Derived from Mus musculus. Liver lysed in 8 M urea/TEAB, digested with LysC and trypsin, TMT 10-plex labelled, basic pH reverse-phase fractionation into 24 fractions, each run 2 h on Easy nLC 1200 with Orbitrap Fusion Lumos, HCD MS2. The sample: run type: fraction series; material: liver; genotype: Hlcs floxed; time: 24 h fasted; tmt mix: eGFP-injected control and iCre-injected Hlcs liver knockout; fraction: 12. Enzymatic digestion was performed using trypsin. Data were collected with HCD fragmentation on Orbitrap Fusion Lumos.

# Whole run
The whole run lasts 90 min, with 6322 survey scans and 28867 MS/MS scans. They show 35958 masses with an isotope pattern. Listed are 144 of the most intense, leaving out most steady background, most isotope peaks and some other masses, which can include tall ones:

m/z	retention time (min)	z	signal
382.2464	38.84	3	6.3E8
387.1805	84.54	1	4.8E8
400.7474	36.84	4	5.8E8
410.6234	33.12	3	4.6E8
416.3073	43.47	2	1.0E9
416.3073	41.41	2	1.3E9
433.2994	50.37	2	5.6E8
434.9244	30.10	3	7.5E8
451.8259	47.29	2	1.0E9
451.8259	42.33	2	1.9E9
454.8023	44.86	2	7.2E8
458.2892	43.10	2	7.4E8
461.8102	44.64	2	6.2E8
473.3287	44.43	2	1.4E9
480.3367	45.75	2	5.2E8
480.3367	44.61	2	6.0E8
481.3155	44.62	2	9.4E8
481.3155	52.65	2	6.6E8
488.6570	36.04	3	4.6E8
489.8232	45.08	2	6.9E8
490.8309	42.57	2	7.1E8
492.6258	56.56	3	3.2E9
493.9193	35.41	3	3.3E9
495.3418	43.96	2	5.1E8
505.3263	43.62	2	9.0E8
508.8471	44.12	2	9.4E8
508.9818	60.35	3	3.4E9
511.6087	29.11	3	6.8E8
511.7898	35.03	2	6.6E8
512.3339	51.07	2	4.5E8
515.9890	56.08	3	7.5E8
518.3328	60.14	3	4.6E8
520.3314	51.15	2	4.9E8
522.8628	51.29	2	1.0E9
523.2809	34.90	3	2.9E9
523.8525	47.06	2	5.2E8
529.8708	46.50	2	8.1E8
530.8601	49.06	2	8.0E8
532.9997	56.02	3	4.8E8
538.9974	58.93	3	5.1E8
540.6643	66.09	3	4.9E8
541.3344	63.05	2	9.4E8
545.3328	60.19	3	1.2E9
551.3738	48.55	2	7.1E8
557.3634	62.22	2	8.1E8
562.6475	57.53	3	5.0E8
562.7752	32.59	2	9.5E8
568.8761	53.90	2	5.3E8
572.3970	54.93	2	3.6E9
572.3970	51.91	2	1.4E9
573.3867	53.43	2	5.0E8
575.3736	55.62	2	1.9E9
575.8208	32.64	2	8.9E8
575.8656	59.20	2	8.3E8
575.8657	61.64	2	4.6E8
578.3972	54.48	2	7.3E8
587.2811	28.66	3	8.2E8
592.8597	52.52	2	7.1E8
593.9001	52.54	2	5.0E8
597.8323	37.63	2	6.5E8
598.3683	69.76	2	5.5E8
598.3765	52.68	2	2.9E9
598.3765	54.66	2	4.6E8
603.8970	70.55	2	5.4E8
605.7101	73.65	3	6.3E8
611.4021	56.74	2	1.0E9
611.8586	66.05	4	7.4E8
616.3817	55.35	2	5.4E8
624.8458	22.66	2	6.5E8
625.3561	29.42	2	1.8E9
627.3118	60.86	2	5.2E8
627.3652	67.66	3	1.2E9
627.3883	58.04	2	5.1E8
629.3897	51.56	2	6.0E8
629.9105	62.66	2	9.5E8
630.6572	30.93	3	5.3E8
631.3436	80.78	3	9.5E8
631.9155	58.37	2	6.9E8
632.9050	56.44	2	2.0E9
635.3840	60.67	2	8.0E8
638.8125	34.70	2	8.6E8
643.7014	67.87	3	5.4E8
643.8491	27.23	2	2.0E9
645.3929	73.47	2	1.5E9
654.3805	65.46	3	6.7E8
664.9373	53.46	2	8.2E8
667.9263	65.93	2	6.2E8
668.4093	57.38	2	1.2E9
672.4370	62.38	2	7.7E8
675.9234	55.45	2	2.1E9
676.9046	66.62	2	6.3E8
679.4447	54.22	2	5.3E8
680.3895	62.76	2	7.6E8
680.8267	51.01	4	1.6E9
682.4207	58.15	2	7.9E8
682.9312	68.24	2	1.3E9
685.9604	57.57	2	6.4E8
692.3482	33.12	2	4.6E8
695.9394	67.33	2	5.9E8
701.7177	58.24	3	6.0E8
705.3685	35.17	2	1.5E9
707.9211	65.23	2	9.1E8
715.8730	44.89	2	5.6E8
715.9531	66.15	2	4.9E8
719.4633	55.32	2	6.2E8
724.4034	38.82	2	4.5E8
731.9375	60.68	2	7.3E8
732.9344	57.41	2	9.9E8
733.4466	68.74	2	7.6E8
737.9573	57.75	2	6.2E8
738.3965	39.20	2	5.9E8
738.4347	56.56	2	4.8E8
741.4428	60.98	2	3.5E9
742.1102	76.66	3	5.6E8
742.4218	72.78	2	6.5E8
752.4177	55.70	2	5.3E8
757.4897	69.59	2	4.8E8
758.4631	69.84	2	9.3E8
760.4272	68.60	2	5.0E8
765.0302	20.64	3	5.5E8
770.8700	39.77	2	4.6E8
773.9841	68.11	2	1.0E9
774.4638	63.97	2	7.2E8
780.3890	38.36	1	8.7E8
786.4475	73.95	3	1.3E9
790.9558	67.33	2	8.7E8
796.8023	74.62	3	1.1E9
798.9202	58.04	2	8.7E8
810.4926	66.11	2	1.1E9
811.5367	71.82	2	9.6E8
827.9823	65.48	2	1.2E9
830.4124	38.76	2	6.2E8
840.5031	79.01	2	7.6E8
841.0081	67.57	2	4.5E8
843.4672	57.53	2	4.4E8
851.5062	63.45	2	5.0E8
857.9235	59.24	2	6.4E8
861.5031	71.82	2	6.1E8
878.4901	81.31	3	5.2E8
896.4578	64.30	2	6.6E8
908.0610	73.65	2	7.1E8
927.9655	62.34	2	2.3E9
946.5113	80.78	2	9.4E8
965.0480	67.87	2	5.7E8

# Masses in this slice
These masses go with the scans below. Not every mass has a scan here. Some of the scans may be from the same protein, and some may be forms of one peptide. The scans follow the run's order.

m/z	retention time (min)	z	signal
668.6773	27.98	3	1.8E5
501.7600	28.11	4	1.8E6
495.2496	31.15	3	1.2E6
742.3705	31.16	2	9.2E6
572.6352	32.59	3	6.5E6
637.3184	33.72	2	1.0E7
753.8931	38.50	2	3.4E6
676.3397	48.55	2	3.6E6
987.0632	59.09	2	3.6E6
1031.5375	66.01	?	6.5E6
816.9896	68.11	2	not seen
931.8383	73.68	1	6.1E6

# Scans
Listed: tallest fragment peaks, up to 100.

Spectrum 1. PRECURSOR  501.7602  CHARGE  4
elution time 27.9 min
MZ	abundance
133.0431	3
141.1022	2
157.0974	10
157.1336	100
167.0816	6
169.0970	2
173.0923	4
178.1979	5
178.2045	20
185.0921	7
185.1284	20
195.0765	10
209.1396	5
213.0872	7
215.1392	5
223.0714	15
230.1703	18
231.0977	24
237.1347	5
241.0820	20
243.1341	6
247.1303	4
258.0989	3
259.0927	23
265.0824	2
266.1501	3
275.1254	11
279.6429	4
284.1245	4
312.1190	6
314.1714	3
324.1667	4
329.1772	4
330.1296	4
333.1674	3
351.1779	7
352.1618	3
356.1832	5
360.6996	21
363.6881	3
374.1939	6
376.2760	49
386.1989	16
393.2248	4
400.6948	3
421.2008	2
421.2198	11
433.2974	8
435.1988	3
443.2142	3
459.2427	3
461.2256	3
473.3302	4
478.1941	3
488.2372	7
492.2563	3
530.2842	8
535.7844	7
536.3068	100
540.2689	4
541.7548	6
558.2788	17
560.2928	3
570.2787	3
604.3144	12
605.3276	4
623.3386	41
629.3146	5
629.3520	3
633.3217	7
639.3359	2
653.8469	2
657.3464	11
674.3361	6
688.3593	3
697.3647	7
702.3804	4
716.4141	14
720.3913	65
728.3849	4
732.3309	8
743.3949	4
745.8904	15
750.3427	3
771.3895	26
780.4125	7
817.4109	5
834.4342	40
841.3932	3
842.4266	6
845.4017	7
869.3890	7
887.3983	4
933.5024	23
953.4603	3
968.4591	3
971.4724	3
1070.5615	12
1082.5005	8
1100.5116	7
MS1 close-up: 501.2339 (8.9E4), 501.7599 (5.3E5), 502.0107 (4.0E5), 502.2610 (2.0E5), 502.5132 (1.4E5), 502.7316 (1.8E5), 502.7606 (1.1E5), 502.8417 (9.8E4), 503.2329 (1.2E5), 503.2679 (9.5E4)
Putative peptide: AIEEAPSVHHVNPSC[Carbamidomethyl]K[TMT6plex], 99%
Fragment ions:
376.2760	y1
536.3068	y2
623.3386	y3
720.3913	y4
360.6996	y4++
834.4342	y5
933.5024	y6
1070.5615	y7
535.7844	y7++
604.3144	y8++
653.8469	y9++
697.3647	y10++
745.8904	y11++
185.1284	b2
314.1714	b3
443.2142	b4
605.3276	y3-H2O
702.3804	y4-H2O
817.4109	y5-NH3
688.3593	y10-H2O++
157.1336	a2
141.1022	int. AP-CO
157.0974	int. PS-CO
167.0816	int. PS-H2O
169.0970	int. AP
185.0921	int. PS
209.1396	int. VH-CO
215.1392	int. IE-CO
231.0977	int. EE-CO
237.1347	int. VH
241.0820	int. EE-H2O
243.1341	int. IE
247.1303	int. HH-CO
259.0927	int. EE
275.1254	int. HH
312.1190	int. EEA-H2O
324.1667	int. SVH
330.1296	int. EEA
351.1779	int. HVN
374.1939	int. VHH
421.2198	int. PSVH
461.2256	int. SVHH
488.2372	int. HHVN
558.2788	int. PSVHH
657.3464	int. PSVHHV
133.0431	immonium C(cam)
230.1703	whole tag

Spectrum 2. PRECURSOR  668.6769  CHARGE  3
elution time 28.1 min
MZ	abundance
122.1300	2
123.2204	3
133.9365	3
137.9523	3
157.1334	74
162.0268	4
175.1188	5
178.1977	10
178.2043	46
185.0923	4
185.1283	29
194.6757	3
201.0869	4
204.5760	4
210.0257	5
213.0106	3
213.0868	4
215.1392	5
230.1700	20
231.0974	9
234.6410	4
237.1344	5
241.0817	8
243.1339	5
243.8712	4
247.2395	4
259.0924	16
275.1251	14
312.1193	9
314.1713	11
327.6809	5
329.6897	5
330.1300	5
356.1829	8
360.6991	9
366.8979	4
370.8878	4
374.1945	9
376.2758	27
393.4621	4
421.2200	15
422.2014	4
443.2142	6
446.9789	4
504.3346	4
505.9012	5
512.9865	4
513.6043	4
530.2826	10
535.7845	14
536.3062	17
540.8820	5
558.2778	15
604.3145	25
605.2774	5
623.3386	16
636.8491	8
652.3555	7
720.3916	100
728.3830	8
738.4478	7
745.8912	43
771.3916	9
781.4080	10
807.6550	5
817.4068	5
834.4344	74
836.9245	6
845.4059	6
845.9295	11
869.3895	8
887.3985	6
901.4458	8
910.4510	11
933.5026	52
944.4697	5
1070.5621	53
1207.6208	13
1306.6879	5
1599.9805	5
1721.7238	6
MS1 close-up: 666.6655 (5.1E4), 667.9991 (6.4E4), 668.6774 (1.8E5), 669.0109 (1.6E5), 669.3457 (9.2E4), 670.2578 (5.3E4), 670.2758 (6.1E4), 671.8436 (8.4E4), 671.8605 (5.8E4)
The same neutral mass as scan 1, at another charge and at about the same time. Shared peaks include that scan's y4, y4++, y5, y6, y7, y7++, y8++ and y11++.
Putative peptide: AIEEAPSVHHVNPSC[Carbamidomethyl]K[TMT6plex], 99%
Fragment ions:
376.2758	y1
536.3062	y2
623.3386	y3
720.3916	y4
360.6991	y4++
834.4344	y5
933.5026	y6
1070.5621	y7
535.7845	y7++
1207.6208	y8
604.3145	y8++
1306.6879	y9
745.8912	y11++
781.4080	y12++
845.9295	y13++
910.4510	y14++
185.1283	b2
314.1713	b3
443.2142	b4
817.4068	y5-NH3
836.9245	y13-H2O++
901.4458	y14-H2O++
157.1334	a2
185.0923	int. PS
201.0869	int. EA
215.1392	int. IE-CO
231.0974	int. EE-CO
237.1344	int. VH
241.0817	int. EE-H2O
243.1339	int. IE
259.0924	int. EE
275.1251	int. HH
312.1193	int. EEA-H2O
330.1300	int. EEA
374.1945	int. VHH
421.2200	int. PSVH
558.2778	int. PSVHH
230.1700	whole tag

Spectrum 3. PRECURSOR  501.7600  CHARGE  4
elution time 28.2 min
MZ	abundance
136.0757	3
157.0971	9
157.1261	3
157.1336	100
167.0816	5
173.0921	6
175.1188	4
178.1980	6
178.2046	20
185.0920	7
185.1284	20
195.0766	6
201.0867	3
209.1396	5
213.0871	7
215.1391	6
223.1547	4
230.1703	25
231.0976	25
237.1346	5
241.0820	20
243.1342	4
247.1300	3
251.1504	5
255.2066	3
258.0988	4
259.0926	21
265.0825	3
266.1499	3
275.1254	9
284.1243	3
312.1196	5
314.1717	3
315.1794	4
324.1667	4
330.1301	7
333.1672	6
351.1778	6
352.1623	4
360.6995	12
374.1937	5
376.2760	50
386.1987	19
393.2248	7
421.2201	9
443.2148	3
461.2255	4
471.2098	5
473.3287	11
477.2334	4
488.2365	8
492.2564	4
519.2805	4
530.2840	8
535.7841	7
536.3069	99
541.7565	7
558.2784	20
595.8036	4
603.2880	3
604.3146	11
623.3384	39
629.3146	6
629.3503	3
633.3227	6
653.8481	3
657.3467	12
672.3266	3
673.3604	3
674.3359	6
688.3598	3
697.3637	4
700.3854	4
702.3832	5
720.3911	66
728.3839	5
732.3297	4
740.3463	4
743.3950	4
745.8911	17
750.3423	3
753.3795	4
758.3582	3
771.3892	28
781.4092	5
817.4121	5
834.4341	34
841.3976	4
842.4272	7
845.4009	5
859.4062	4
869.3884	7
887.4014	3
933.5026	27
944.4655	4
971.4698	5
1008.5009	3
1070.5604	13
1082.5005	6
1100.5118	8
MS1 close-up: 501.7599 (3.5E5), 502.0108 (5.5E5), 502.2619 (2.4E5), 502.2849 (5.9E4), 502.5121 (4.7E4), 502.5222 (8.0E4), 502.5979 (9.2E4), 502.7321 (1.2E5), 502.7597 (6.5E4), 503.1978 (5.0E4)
The same precursor as scan 1 and at about the same time. The peaks in common include that scan's y5, y6, y7, y7++, y8++, y9++, y10++ and y11++.
Putative peptide: AIEEAPSVHHVNPSC[Carbamidomethyl]K[TMT6plex], 99%
Fragment ions:
376.2760	y1
536.3069	y2
623.3384	y3
720.3911	y4
360.6995	y4++
834.4341	y5
933.5026	y6
1070.5604	y7
535.7841	y7++
604.3146	y8++
653.8481	y9++
697.3637	y10++
745.8911	y11++
781.4092	y12++
185.1284	b2
314.1717	b3
443.2148	b4
519.2805	y2-NH3
702.3832	y4-H2O
817.4121	y5-NH3
595.8036	y8-NH3++
688.3598	y10-H2O++
157.1336	a2
157.0971	int. PS-CO
167.0816	int. PS-H2O
173.0921	int. EA-CO
185.0920	int. PS
201.0867	int. EA
209.1396	int. VH-CO
215.1391	int. IE-CO
231.0976	int. EE-CO
237.1346	int. VH
241.0820	int. EE-H2O
243.1342	int. IE
247.1300	int. HH-CO
259.0926	int. EE
275.1254	int. HH
312.1196	int. EEA-H2O
324.1667	int. SVH
330.1301	int. EEA
351.1778	int. HVN
374.1937	int. VHH
421.2201	int. PSVH
461.2255	int. SVHH
488.2365	int. HHVN
558.2784	int. PSVHH
657.3467	int. PSVHHV
230.1703	whole tag

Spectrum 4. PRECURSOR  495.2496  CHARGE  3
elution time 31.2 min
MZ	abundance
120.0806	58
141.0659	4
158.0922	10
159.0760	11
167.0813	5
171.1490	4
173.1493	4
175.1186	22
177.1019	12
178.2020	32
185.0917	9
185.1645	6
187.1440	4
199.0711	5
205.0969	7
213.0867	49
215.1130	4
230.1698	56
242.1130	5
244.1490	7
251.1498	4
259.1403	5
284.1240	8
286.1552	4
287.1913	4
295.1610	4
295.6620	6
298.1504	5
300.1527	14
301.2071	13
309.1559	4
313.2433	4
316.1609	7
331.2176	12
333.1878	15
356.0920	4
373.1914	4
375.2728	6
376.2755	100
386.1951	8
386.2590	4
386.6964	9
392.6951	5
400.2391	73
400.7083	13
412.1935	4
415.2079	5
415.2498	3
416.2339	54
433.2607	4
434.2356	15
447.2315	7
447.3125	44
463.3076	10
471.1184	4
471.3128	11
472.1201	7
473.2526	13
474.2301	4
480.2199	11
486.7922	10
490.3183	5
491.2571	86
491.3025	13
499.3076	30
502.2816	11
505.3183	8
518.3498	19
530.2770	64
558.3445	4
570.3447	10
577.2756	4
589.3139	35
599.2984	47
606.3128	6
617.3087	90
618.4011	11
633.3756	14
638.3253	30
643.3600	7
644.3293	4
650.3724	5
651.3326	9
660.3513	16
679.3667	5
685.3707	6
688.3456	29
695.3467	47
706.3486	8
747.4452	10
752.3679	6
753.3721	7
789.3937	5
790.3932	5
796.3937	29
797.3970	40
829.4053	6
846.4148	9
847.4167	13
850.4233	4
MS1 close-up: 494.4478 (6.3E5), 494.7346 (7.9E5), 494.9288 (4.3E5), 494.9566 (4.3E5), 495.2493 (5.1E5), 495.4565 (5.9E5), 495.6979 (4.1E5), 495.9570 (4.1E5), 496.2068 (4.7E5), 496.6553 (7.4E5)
Putative peptide: [TMT6plex]-ADNSATGFGTGTR, 99%
Fragment ions:
175.1186	y1
333.1878	y3
434.2356	y4
491.2571	y5
638.3253	y6
695.3467	y7
796.3937	y8
301.2071	b1
416.2339	b2
530.2770	b3
617.3087	b4
688.3456	b5
789.3937	b6
846.4148	b7
158.0922	y1-NH3
259.1403	y2-NH3
316.1609	y3-NH3
474.2301	y5-NH3
599.2984	b4-H2O
502.2816	a3
589.3139	a4
660.3513	a5
141.0659	int. SA-H2O
159.0760	int. SA
177.1019	int. GF-CO
205.0969	int. GF
120.0806	immonium F
230.1698	whole tag

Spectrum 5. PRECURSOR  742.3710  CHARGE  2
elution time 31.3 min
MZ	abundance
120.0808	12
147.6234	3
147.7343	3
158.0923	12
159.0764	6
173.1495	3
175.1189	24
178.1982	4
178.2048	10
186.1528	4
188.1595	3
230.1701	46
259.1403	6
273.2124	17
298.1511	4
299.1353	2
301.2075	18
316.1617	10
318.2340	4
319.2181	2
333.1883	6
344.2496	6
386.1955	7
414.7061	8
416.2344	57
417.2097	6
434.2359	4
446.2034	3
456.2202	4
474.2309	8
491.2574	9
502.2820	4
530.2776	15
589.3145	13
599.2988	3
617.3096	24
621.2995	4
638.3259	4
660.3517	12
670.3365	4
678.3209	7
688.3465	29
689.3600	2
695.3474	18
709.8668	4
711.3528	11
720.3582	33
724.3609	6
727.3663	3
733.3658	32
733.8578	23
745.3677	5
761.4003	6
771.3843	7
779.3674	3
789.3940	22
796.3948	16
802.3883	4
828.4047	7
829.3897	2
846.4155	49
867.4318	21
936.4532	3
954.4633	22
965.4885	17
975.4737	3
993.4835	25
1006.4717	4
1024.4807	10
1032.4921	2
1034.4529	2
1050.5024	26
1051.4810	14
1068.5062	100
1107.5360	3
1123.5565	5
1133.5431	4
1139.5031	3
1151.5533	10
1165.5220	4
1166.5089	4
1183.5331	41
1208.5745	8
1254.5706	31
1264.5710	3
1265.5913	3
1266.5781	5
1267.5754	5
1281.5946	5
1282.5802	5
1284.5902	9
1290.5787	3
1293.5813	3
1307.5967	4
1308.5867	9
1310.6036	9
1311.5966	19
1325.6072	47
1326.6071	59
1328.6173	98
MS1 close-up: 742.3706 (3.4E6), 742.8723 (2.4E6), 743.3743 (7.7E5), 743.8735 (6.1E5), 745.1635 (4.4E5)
The same neutral mass as scan 4, in a different charge state and at about the same time. Recurring here: scan 4's b7, y1, y3, y4, y5, y6, y7 and y8.
Putative peptide: [TMT6plex]-ADNSATGFGTGTR, 99%
Fragment ions:
175.1189	y1
333.1883	y3
434.2359	y4
491.2574	y5
638.3259	y6
695.3474	y7
796.3948	y8
867.4318	y9
954.4633	y10
1068.5062	y11
1183.5331	y12
301.2075	b1
416.2344	b2
530.2776	b3
617.3096	b4
688.3465	b5
789.3940	b6
846.4155	b7
993.4835	b8
1050.5024	b9
1151.5533	b10
1208.5745	b11
158.0923	y1-NH3
259.1403	y2-NH3
316.1617	y3-NH3
417.2097	y4-NH3
474.2309	y5-NH3
621.2995	y6-NH3
678.3209	y7-NH3
779.3674	y8-NH3
936.4532	y10-H2O
1051.4810	y11-NH3
1165.5220	y12-H2O
1166.5089	y12-NH3
599.2988	b4-H2O
670.3365	b5-H2O
771.3843	b6-H2O
828.4047	b7-H2O
829.3897	b7-NH3
975.4737	b8-H2O
1032.4921	b9-H2O
1133.5431	b10-H2O
273.2124	a1
502.2820	a3
589.3145	a4
660.3517	a5
761.4003	a6
965.4885	a8
1123.5565	a10
733.3658	prec-H2O++
733.8578	prec-NH3++
159.0764	int. SA
120.0808	immonium F
230.1701	whole tag

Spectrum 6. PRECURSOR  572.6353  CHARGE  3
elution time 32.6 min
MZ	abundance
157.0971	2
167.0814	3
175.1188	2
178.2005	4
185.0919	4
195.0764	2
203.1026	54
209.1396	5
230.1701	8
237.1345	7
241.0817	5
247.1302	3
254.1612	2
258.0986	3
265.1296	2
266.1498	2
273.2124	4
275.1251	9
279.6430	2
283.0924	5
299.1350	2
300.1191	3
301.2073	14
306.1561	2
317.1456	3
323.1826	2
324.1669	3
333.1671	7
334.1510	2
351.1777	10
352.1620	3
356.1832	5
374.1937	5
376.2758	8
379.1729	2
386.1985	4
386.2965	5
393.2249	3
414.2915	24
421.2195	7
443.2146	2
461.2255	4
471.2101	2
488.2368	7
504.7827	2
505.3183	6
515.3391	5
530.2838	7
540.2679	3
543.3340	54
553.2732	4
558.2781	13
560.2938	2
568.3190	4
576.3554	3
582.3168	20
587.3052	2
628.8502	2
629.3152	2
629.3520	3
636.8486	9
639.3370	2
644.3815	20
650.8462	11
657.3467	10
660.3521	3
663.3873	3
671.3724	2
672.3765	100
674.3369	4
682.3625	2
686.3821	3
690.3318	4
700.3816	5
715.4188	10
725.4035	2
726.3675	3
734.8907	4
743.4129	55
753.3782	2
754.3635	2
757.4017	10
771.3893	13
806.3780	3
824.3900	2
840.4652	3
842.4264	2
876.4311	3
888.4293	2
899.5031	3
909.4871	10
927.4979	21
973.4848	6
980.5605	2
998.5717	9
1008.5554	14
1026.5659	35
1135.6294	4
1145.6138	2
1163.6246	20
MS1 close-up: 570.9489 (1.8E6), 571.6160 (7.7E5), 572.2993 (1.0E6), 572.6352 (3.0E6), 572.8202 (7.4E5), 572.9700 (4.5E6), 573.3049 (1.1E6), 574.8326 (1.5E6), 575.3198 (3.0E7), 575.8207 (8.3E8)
Putative peptide: [TMT6plex]-AIEEAPSVHHVNPS, 99%
Fragment ions:
203.1026	y2
317.1456	y3
553.2732	y5
690.3318	y6
876.4311	y8
973.4848	y9
301.2073	b1
414.2915	b2
543.3340	b3
672.3765	b4
743.4129	b5
840.4652	b6
927.4979	b7
1026.5659	b8
1163.6246	b9
582.3168	b9++
650.8462	b10++
700.3816	b11++
757.4017	b12++
185.0919	y2-H2O
299.1350	y3-H2O
300.1191	y3-NH3
771.3893	y7-H2O
386.1985	y7-H2O++
725.4035	b5-H2O
909.4871	b7-H2O
1008.5554	b8-H2O
1145.6138	b9-H2O
273.2124	a1
386.2965	a2
515.3391	a3
644.3815	a4
715.4188	a5
899.5031	a7
998.5717	a8
1135.6294	a9
209.1396	int. VH-CO
237.1345	int. VH
247.1302	int. HH-CO
275.1251	int. HH
306.1561	int. SVH-H2O
324.1669	int. SVH
351.1777	int. HVN
374.1937	int. VHH
421.2195	int. PSVH
443.2146	int. IEEA
461.2255	int. SVHH
488.2368	int. HHVN
558.2781	int. PSVHH
657.3467	int. PSVHHV
230.1701	whole tag

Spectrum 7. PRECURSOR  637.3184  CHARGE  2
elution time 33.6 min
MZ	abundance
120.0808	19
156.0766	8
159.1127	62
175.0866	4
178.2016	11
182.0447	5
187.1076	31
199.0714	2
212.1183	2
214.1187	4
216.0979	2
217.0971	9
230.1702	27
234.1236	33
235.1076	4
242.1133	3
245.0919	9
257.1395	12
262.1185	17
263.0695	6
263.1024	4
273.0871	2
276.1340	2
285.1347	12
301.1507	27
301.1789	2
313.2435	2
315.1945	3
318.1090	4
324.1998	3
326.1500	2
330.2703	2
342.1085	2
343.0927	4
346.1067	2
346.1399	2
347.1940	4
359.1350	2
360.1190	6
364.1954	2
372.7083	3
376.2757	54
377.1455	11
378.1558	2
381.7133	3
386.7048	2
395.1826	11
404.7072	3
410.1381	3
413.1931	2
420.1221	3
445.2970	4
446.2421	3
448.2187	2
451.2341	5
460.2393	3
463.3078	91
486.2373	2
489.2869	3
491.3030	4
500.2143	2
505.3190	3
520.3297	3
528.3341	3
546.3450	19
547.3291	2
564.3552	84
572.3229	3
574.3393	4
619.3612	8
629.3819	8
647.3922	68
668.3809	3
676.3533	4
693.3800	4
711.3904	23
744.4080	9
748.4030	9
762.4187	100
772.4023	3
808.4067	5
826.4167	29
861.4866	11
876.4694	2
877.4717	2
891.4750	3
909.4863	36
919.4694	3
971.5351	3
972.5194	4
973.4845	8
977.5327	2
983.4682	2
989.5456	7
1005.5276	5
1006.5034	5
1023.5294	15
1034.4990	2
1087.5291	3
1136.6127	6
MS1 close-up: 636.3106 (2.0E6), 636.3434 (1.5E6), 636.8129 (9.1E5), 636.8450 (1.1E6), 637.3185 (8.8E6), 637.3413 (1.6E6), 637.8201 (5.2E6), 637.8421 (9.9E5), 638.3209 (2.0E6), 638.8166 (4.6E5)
Putative peptide: SVNFDM[Oxidation]TSK[TMT6plex], 99%
Fragment ions:
376.2757	y1
463.3078	y2
564.3552	y3
711.3904	y4
826.4167	y5
973.4845	y6
1087.5291	y7
187.1076	b2
301.1507	b3
448.2187	b4
445.2970	y2-H2O
546.3450	y3-H2O
547.3291	y3-NH3
647.3922	y4-CH4SO
693.3800	y4-H2O
347.1940	y4-H2O++
762.4187	y5-CH4SO
808.4067	y5-H2O
404.7072	y5-H2O++
909.4863	y6-CH4SO
1023.5294	y7-CH4SO
159.1127	a2
214.1187	int. VN
234.1236	int. NF-CO
235.1076	int. FD-CO
262.1185	int. NF
263.0695	int. DM[Oxidation]
263.1024	int. FD
377.1455	int. NFD
410.1381	int. FDM[Oxidation]
120.0808	immonium F
230.1702	whole tag

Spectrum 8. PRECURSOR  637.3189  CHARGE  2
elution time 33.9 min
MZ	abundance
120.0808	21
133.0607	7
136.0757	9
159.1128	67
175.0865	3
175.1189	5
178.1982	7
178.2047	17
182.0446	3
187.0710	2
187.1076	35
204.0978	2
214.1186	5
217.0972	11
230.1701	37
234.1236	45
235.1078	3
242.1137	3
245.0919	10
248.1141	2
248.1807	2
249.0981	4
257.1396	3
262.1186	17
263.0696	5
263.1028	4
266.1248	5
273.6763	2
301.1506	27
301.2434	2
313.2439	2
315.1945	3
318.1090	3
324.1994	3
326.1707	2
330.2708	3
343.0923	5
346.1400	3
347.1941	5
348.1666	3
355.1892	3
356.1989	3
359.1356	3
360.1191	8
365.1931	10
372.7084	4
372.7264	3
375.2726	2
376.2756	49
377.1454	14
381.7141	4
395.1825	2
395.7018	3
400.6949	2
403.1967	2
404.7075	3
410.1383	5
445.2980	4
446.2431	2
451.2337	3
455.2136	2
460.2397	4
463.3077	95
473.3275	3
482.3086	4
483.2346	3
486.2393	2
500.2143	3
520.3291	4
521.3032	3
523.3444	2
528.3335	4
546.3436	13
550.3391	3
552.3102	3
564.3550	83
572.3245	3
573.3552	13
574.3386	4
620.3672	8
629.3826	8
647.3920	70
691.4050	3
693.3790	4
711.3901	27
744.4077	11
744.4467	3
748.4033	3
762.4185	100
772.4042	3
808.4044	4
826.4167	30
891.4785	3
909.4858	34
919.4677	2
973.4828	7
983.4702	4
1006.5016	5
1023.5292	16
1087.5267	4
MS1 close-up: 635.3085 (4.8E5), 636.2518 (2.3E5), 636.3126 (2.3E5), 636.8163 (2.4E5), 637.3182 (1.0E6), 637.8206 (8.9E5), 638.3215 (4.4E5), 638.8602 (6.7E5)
Same precursor as scan 7 and at about the same time. Shared peaks include that scan's b3, y1, y2, y3, y4, y5, y6 and y7.
Putative peptide: SVNFDM[Oxidation]TSK[TMT6plex], 99%
Fragment ions:
376.2756	y1
463.3077	y2
564.3550	y3
711.3901	y4
356.1989	y4++
826.4167	y5
973.4828	y6
1087.5267	y7
187.1076	b2
301.1506	b3
445.2980	y2-H2O
546.3436	y3-H2O
647.3920	y4-CH4SO
693.3790	y4-H2O
324.1994	y4-CH4SO++
347.1941	y4-H2O++
762.4185	y5-CH4SO
808.4044	y5-H2O
404.7075	y5-H2O++
909.4858	y6-CH4SO
1023.5292	y7-CH4SO
159.1128	a2
214.1186	int. VN
234.1236	int. NF-CO
235.1078	int. FD-CO
262.1186	int. NF
263.0696	int. DM[Oxidation]
263.1028	int. FD
377.1454	int. NFD
410.1383	int. FDM[Oxidation]
120.0808	immonium F
230.1701	whole tag

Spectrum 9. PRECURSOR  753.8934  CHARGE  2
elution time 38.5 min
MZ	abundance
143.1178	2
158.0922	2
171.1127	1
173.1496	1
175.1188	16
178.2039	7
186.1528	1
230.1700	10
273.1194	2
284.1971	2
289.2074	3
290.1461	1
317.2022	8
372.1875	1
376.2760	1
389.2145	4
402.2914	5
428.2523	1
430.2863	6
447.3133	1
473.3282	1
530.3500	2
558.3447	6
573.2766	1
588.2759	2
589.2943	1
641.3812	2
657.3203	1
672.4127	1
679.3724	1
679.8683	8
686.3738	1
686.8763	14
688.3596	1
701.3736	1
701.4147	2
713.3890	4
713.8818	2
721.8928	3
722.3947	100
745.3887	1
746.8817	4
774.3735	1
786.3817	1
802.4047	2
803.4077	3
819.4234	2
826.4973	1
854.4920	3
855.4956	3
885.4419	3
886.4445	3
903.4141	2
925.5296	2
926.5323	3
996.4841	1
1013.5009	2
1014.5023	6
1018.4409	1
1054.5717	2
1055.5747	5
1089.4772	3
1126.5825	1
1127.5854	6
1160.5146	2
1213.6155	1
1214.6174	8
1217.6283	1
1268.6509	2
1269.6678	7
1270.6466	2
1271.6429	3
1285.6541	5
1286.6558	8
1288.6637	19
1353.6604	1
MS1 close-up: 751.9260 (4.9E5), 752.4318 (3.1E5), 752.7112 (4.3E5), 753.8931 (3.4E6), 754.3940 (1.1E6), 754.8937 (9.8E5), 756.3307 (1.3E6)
Putative peptide: [TMT6plex]-SIQM[Oxidation]NVAEVDR, 99%
Fragment ions:
175.1188	y1
290.1461	y2
389.2145	y3
589.2943	y5
688.3596	y6
802.4047	y7
317.2022	b1
430.2863	b2
558.3447	b3
819.4234	b5
158.0922	y1-NH3
273.1194	y2-NH3
372.1875	y3-NH3
885.4419	y8-CH4SO
1013.5009	y9-CH4SO
1126.5825	y10-CH4SO
641.3812	b4-CH4SO
854.4920	b6-CH4SO
925.5296	b7-CH4SO
1054.5717	b8-CH4SO
289.2074	a1
402.2914	a2
530.3500	a3
721.8928	prec-CH4SO++
230.1700	whole tag
886.4445	y8-CH4SO 13C

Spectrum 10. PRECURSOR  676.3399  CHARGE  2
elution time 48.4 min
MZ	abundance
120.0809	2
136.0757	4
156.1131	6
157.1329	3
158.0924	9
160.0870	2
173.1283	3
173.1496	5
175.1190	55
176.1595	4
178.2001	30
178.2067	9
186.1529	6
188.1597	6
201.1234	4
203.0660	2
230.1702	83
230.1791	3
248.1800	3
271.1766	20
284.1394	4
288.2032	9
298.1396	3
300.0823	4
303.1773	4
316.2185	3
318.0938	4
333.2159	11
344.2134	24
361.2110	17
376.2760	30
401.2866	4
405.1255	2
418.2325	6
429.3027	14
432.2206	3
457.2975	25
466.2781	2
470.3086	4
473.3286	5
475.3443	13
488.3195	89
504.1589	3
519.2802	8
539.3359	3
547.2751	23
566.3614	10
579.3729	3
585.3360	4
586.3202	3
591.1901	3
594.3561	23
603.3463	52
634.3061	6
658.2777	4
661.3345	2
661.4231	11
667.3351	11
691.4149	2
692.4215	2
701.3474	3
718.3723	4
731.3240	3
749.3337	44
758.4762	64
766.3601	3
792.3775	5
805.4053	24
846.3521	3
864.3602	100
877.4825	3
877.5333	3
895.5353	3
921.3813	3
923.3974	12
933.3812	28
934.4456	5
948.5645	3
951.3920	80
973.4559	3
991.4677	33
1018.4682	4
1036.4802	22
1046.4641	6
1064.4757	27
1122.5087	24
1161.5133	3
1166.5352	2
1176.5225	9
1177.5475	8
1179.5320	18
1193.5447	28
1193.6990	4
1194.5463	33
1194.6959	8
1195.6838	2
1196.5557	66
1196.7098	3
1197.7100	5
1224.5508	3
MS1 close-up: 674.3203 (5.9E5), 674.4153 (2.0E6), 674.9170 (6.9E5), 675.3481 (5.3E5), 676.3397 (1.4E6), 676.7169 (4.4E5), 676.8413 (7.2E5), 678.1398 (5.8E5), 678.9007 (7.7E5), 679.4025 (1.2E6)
Putative peptide: [TMT6plex]-MGESDDSILR, 99%
Fragment ions:
175.1190	y1
288.2032	y2
401.2866	y3
488.3195	y4
603.3463	y5
718.3723	y6
805.4053	y7
934.4456	y8
991.4677	y9
361.2110	b1
418.2325	b2
547.2751	b3
634.3061	b4
749.3337	b5
864.3602	b6
951.3920	b7
1064.4757	b8
158.0924	y1-NH3
271.1766	y2-NH3
470.3086	y4-H2O
585.3360	y5-H2O
586.3202	y5-NH3
701.3474	y6-NH3
973.4559	y9-H2O
731.3240	b5-H2O
846.3521	b6-H2O
933.3812	b7-H2O
1046.4641	b8-H2O
333.2159	a1
519.2802	a3
923.3974	a7
1036.4802	a8
667.3351	prec-H2O++
173.1283	int. SI-CO
201.1234	int. SI
203.0660	int. SD
300.0823	int. SDD-H2O
318.0938	int. SDD
405.1255	int. SDDS
230.1702	whole tag
Probable co-eluting peptide: [TMT6plex]-NIHPWVK[TMT6plex] [z=2] - y1 376.2760, b2 457.2975, y2 475.3443, b3 594.3561, y3 661.4231, y4 758.4762, b5 877.4825, y5 895.5353

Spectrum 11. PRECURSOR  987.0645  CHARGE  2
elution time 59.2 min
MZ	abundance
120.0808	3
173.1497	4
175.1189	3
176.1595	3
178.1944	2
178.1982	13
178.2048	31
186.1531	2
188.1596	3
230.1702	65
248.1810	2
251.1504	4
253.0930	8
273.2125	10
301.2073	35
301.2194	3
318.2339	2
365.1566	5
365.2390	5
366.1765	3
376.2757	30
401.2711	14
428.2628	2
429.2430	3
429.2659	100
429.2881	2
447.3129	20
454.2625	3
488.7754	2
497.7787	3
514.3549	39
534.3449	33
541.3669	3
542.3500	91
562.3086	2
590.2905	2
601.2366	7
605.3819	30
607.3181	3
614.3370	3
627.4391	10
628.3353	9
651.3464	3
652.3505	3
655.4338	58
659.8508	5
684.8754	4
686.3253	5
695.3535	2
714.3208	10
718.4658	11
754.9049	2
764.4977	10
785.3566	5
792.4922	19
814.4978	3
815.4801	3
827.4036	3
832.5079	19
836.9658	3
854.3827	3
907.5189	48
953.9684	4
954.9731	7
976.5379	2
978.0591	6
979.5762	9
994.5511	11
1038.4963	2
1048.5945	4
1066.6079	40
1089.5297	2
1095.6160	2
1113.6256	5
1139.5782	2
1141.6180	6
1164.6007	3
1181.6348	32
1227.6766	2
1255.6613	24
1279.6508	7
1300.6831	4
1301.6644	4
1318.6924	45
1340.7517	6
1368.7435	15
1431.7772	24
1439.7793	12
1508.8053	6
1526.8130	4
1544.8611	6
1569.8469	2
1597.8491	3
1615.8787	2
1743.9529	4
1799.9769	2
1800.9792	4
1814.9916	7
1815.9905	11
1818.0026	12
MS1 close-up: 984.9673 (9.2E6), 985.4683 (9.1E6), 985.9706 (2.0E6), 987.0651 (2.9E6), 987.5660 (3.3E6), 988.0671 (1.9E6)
Putative peptide: [TMT6plex]-AQIIHDSFNLASAK[TMT6plex], 99%
Fragment ions:
376.2757	y1
447.3129	y2
534.3449	y3
605.3819	y4
718.4658	y5
832.5079	y6
979.5762	y7
1066.6079	y8
1181.6348	y9
1318.6924	y10
659.8508	y10++
1431.7772	y11
1544.8611	y12
836.9658	y13++
301.2073	b1
429.2659	b2
542.3500	b3
655.4338	b4
792.4922	b5
907.5189	b6
994.5511	b7
497.7787	b7++
1141.6180	b8
1255.6613	b9
628.3353	b9++
1368.7435	b10
684.8754	b10++
1439.7793	b11
1526.8130	b12
1597.8491	b13
814.4978	y6-H2O
815.4801	y6-NH3
1048.5945	y8-H2O
1164.6007	y9-NH3
1300.6831	y10-H2O
1301.6644	y10-NH3
976.5379	b7-H2O
488.7754	b7-H2O++
562.3086	b8-H2O++
1508.8053	b12-H2O
754.9049	b12-H2O++
273.2125	a1
401.2711	a2
514.3549	a3
627.4391	a4
764.4977	a5
1113.6256	a8
1340.7517	a10
1569.8469	a13
978.0591	prec-H2O++
251.1504	int. IH
253.0930	int. HD
366.1765	int. IHD
120.0808	immonium F
230.1702	whole tag

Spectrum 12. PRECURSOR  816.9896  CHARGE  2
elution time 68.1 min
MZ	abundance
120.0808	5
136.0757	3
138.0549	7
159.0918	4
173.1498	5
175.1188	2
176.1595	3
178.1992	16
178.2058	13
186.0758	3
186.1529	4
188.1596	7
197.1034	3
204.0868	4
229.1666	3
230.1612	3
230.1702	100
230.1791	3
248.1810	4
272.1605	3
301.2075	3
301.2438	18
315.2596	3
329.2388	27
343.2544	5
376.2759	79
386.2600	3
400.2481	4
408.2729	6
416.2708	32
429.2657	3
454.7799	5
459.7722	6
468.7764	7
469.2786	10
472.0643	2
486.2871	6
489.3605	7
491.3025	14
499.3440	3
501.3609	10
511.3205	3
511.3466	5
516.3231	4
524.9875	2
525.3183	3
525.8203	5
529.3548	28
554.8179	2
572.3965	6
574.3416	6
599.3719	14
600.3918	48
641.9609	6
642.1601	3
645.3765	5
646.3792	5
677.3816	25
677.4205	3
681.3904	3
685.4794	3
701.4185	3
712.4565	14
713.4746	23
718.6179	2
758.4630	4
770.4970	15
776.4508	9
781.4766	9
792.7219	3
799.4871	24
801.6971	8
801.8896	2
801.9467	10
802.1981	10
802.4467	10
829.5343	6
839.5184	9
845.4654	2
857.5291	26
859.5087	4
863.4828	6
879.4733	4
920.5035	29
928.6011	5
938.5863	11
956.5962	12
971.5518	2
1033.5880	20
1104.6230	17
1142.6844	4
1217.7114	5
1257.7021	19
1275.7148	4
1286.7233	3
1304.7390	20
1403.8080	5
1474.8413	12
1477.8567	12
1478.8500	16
Putative peptide: [TMT6plex]-VSLALGSVWDK[TMT6plex], 99%
Fragment ions:
376.2759	y1
491.3025	y2
677.3816	y3
776.4508	y4
863.4828	y5
920.5035	y6
1033.5880	y7
1104.6230	y8
1217.7114	y9
1304.7390	y10
329.2388	b1
416.2708	b2
529.3548	b3
600.3918	b4
713.4746	b5
770.4970	b6
857.5291	b7
956.5962	b8
1142.6844	b9
1257.7021	b10
845.4654	y5-H2O
1286.7233	y10-H2O
511.3466	b3-H2O
839.5184	b7-H2O
938.5863	b8-H2O
301.2438	a1
501.3609	a3
572.3965	a4
685.4794	a5
829.5343	a7
928.6011	a8
272.1605	int. SLA
159.0918	immonium W
230.1702	whole tag
Probable co-eluting peptide: [TMT6plex]-AQGLISHIIYAQTLAM[Oxidation]DK[TMT6plex] [z=3] - b2 429.2657, b3 486.2871, b4 599.3719, b5 712.4565, b6 799.4871

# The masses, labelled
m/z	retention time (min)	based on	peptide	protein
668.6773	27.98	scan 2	AIEEAPSVHHVNPSC[Carbamidomethyl]K[TMT6plex]	Ptges2
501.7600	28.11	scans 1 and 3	AIEEAPSVHHVNPSC[Carbamidomethyl]K[TMT6plex]	Ptges2
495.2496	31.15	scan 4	[TMT6plex]-ADNSATGFGTGTR	Anpep
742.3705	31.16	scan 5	[TMT6plex]-ADNSATGFGTGTR	Anpep
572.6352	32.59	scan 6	[TMT6plex]-AIEEAPSVHHVNPS	Ptges2
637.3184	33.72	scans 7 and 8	SVNFDM[Oxidation]TSK[TMT6plex]	Pdcd6ip
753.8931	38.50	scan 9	[TMT6plex]-SIQM[Oxidation]NVAEVDR	Rps21
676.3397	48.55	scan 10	[TMT6plex]-MGESDDSILR	Rps21
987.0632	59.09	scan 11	[TMT6plex]-AQIIHDSFNLASAK[TMT6plex]	Anpep
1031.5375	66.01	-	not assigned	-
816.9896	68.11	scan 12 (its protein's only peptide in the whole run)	[TMT6plex]-VSLALGSVWDK[TMT6plex]	Glucosidase II alpha-subunit (Q9R1N7) (rests on one peptide)
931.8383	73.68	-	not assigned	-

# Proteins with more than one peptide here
- Scans 1, 2, 3 and 6: 2 peptides of Prostaglandin E synthase 2 (Ptges2, Q8BWM0). These scans cover residues 368-383 of its 384 residues.
- Scans 4, 5 and 11: 2 peptides of Aminopeptidase N (Anpep, P97449). These scans cover residues 658-671 and 922-934 of its 966 residues.
- Scans 9 and 10: 2 peptides of Small ribosomal subunit protein eS21 (Rps21, Q9CQR2). These scans cover residues 31-41 and 62-71 of its 83 residues.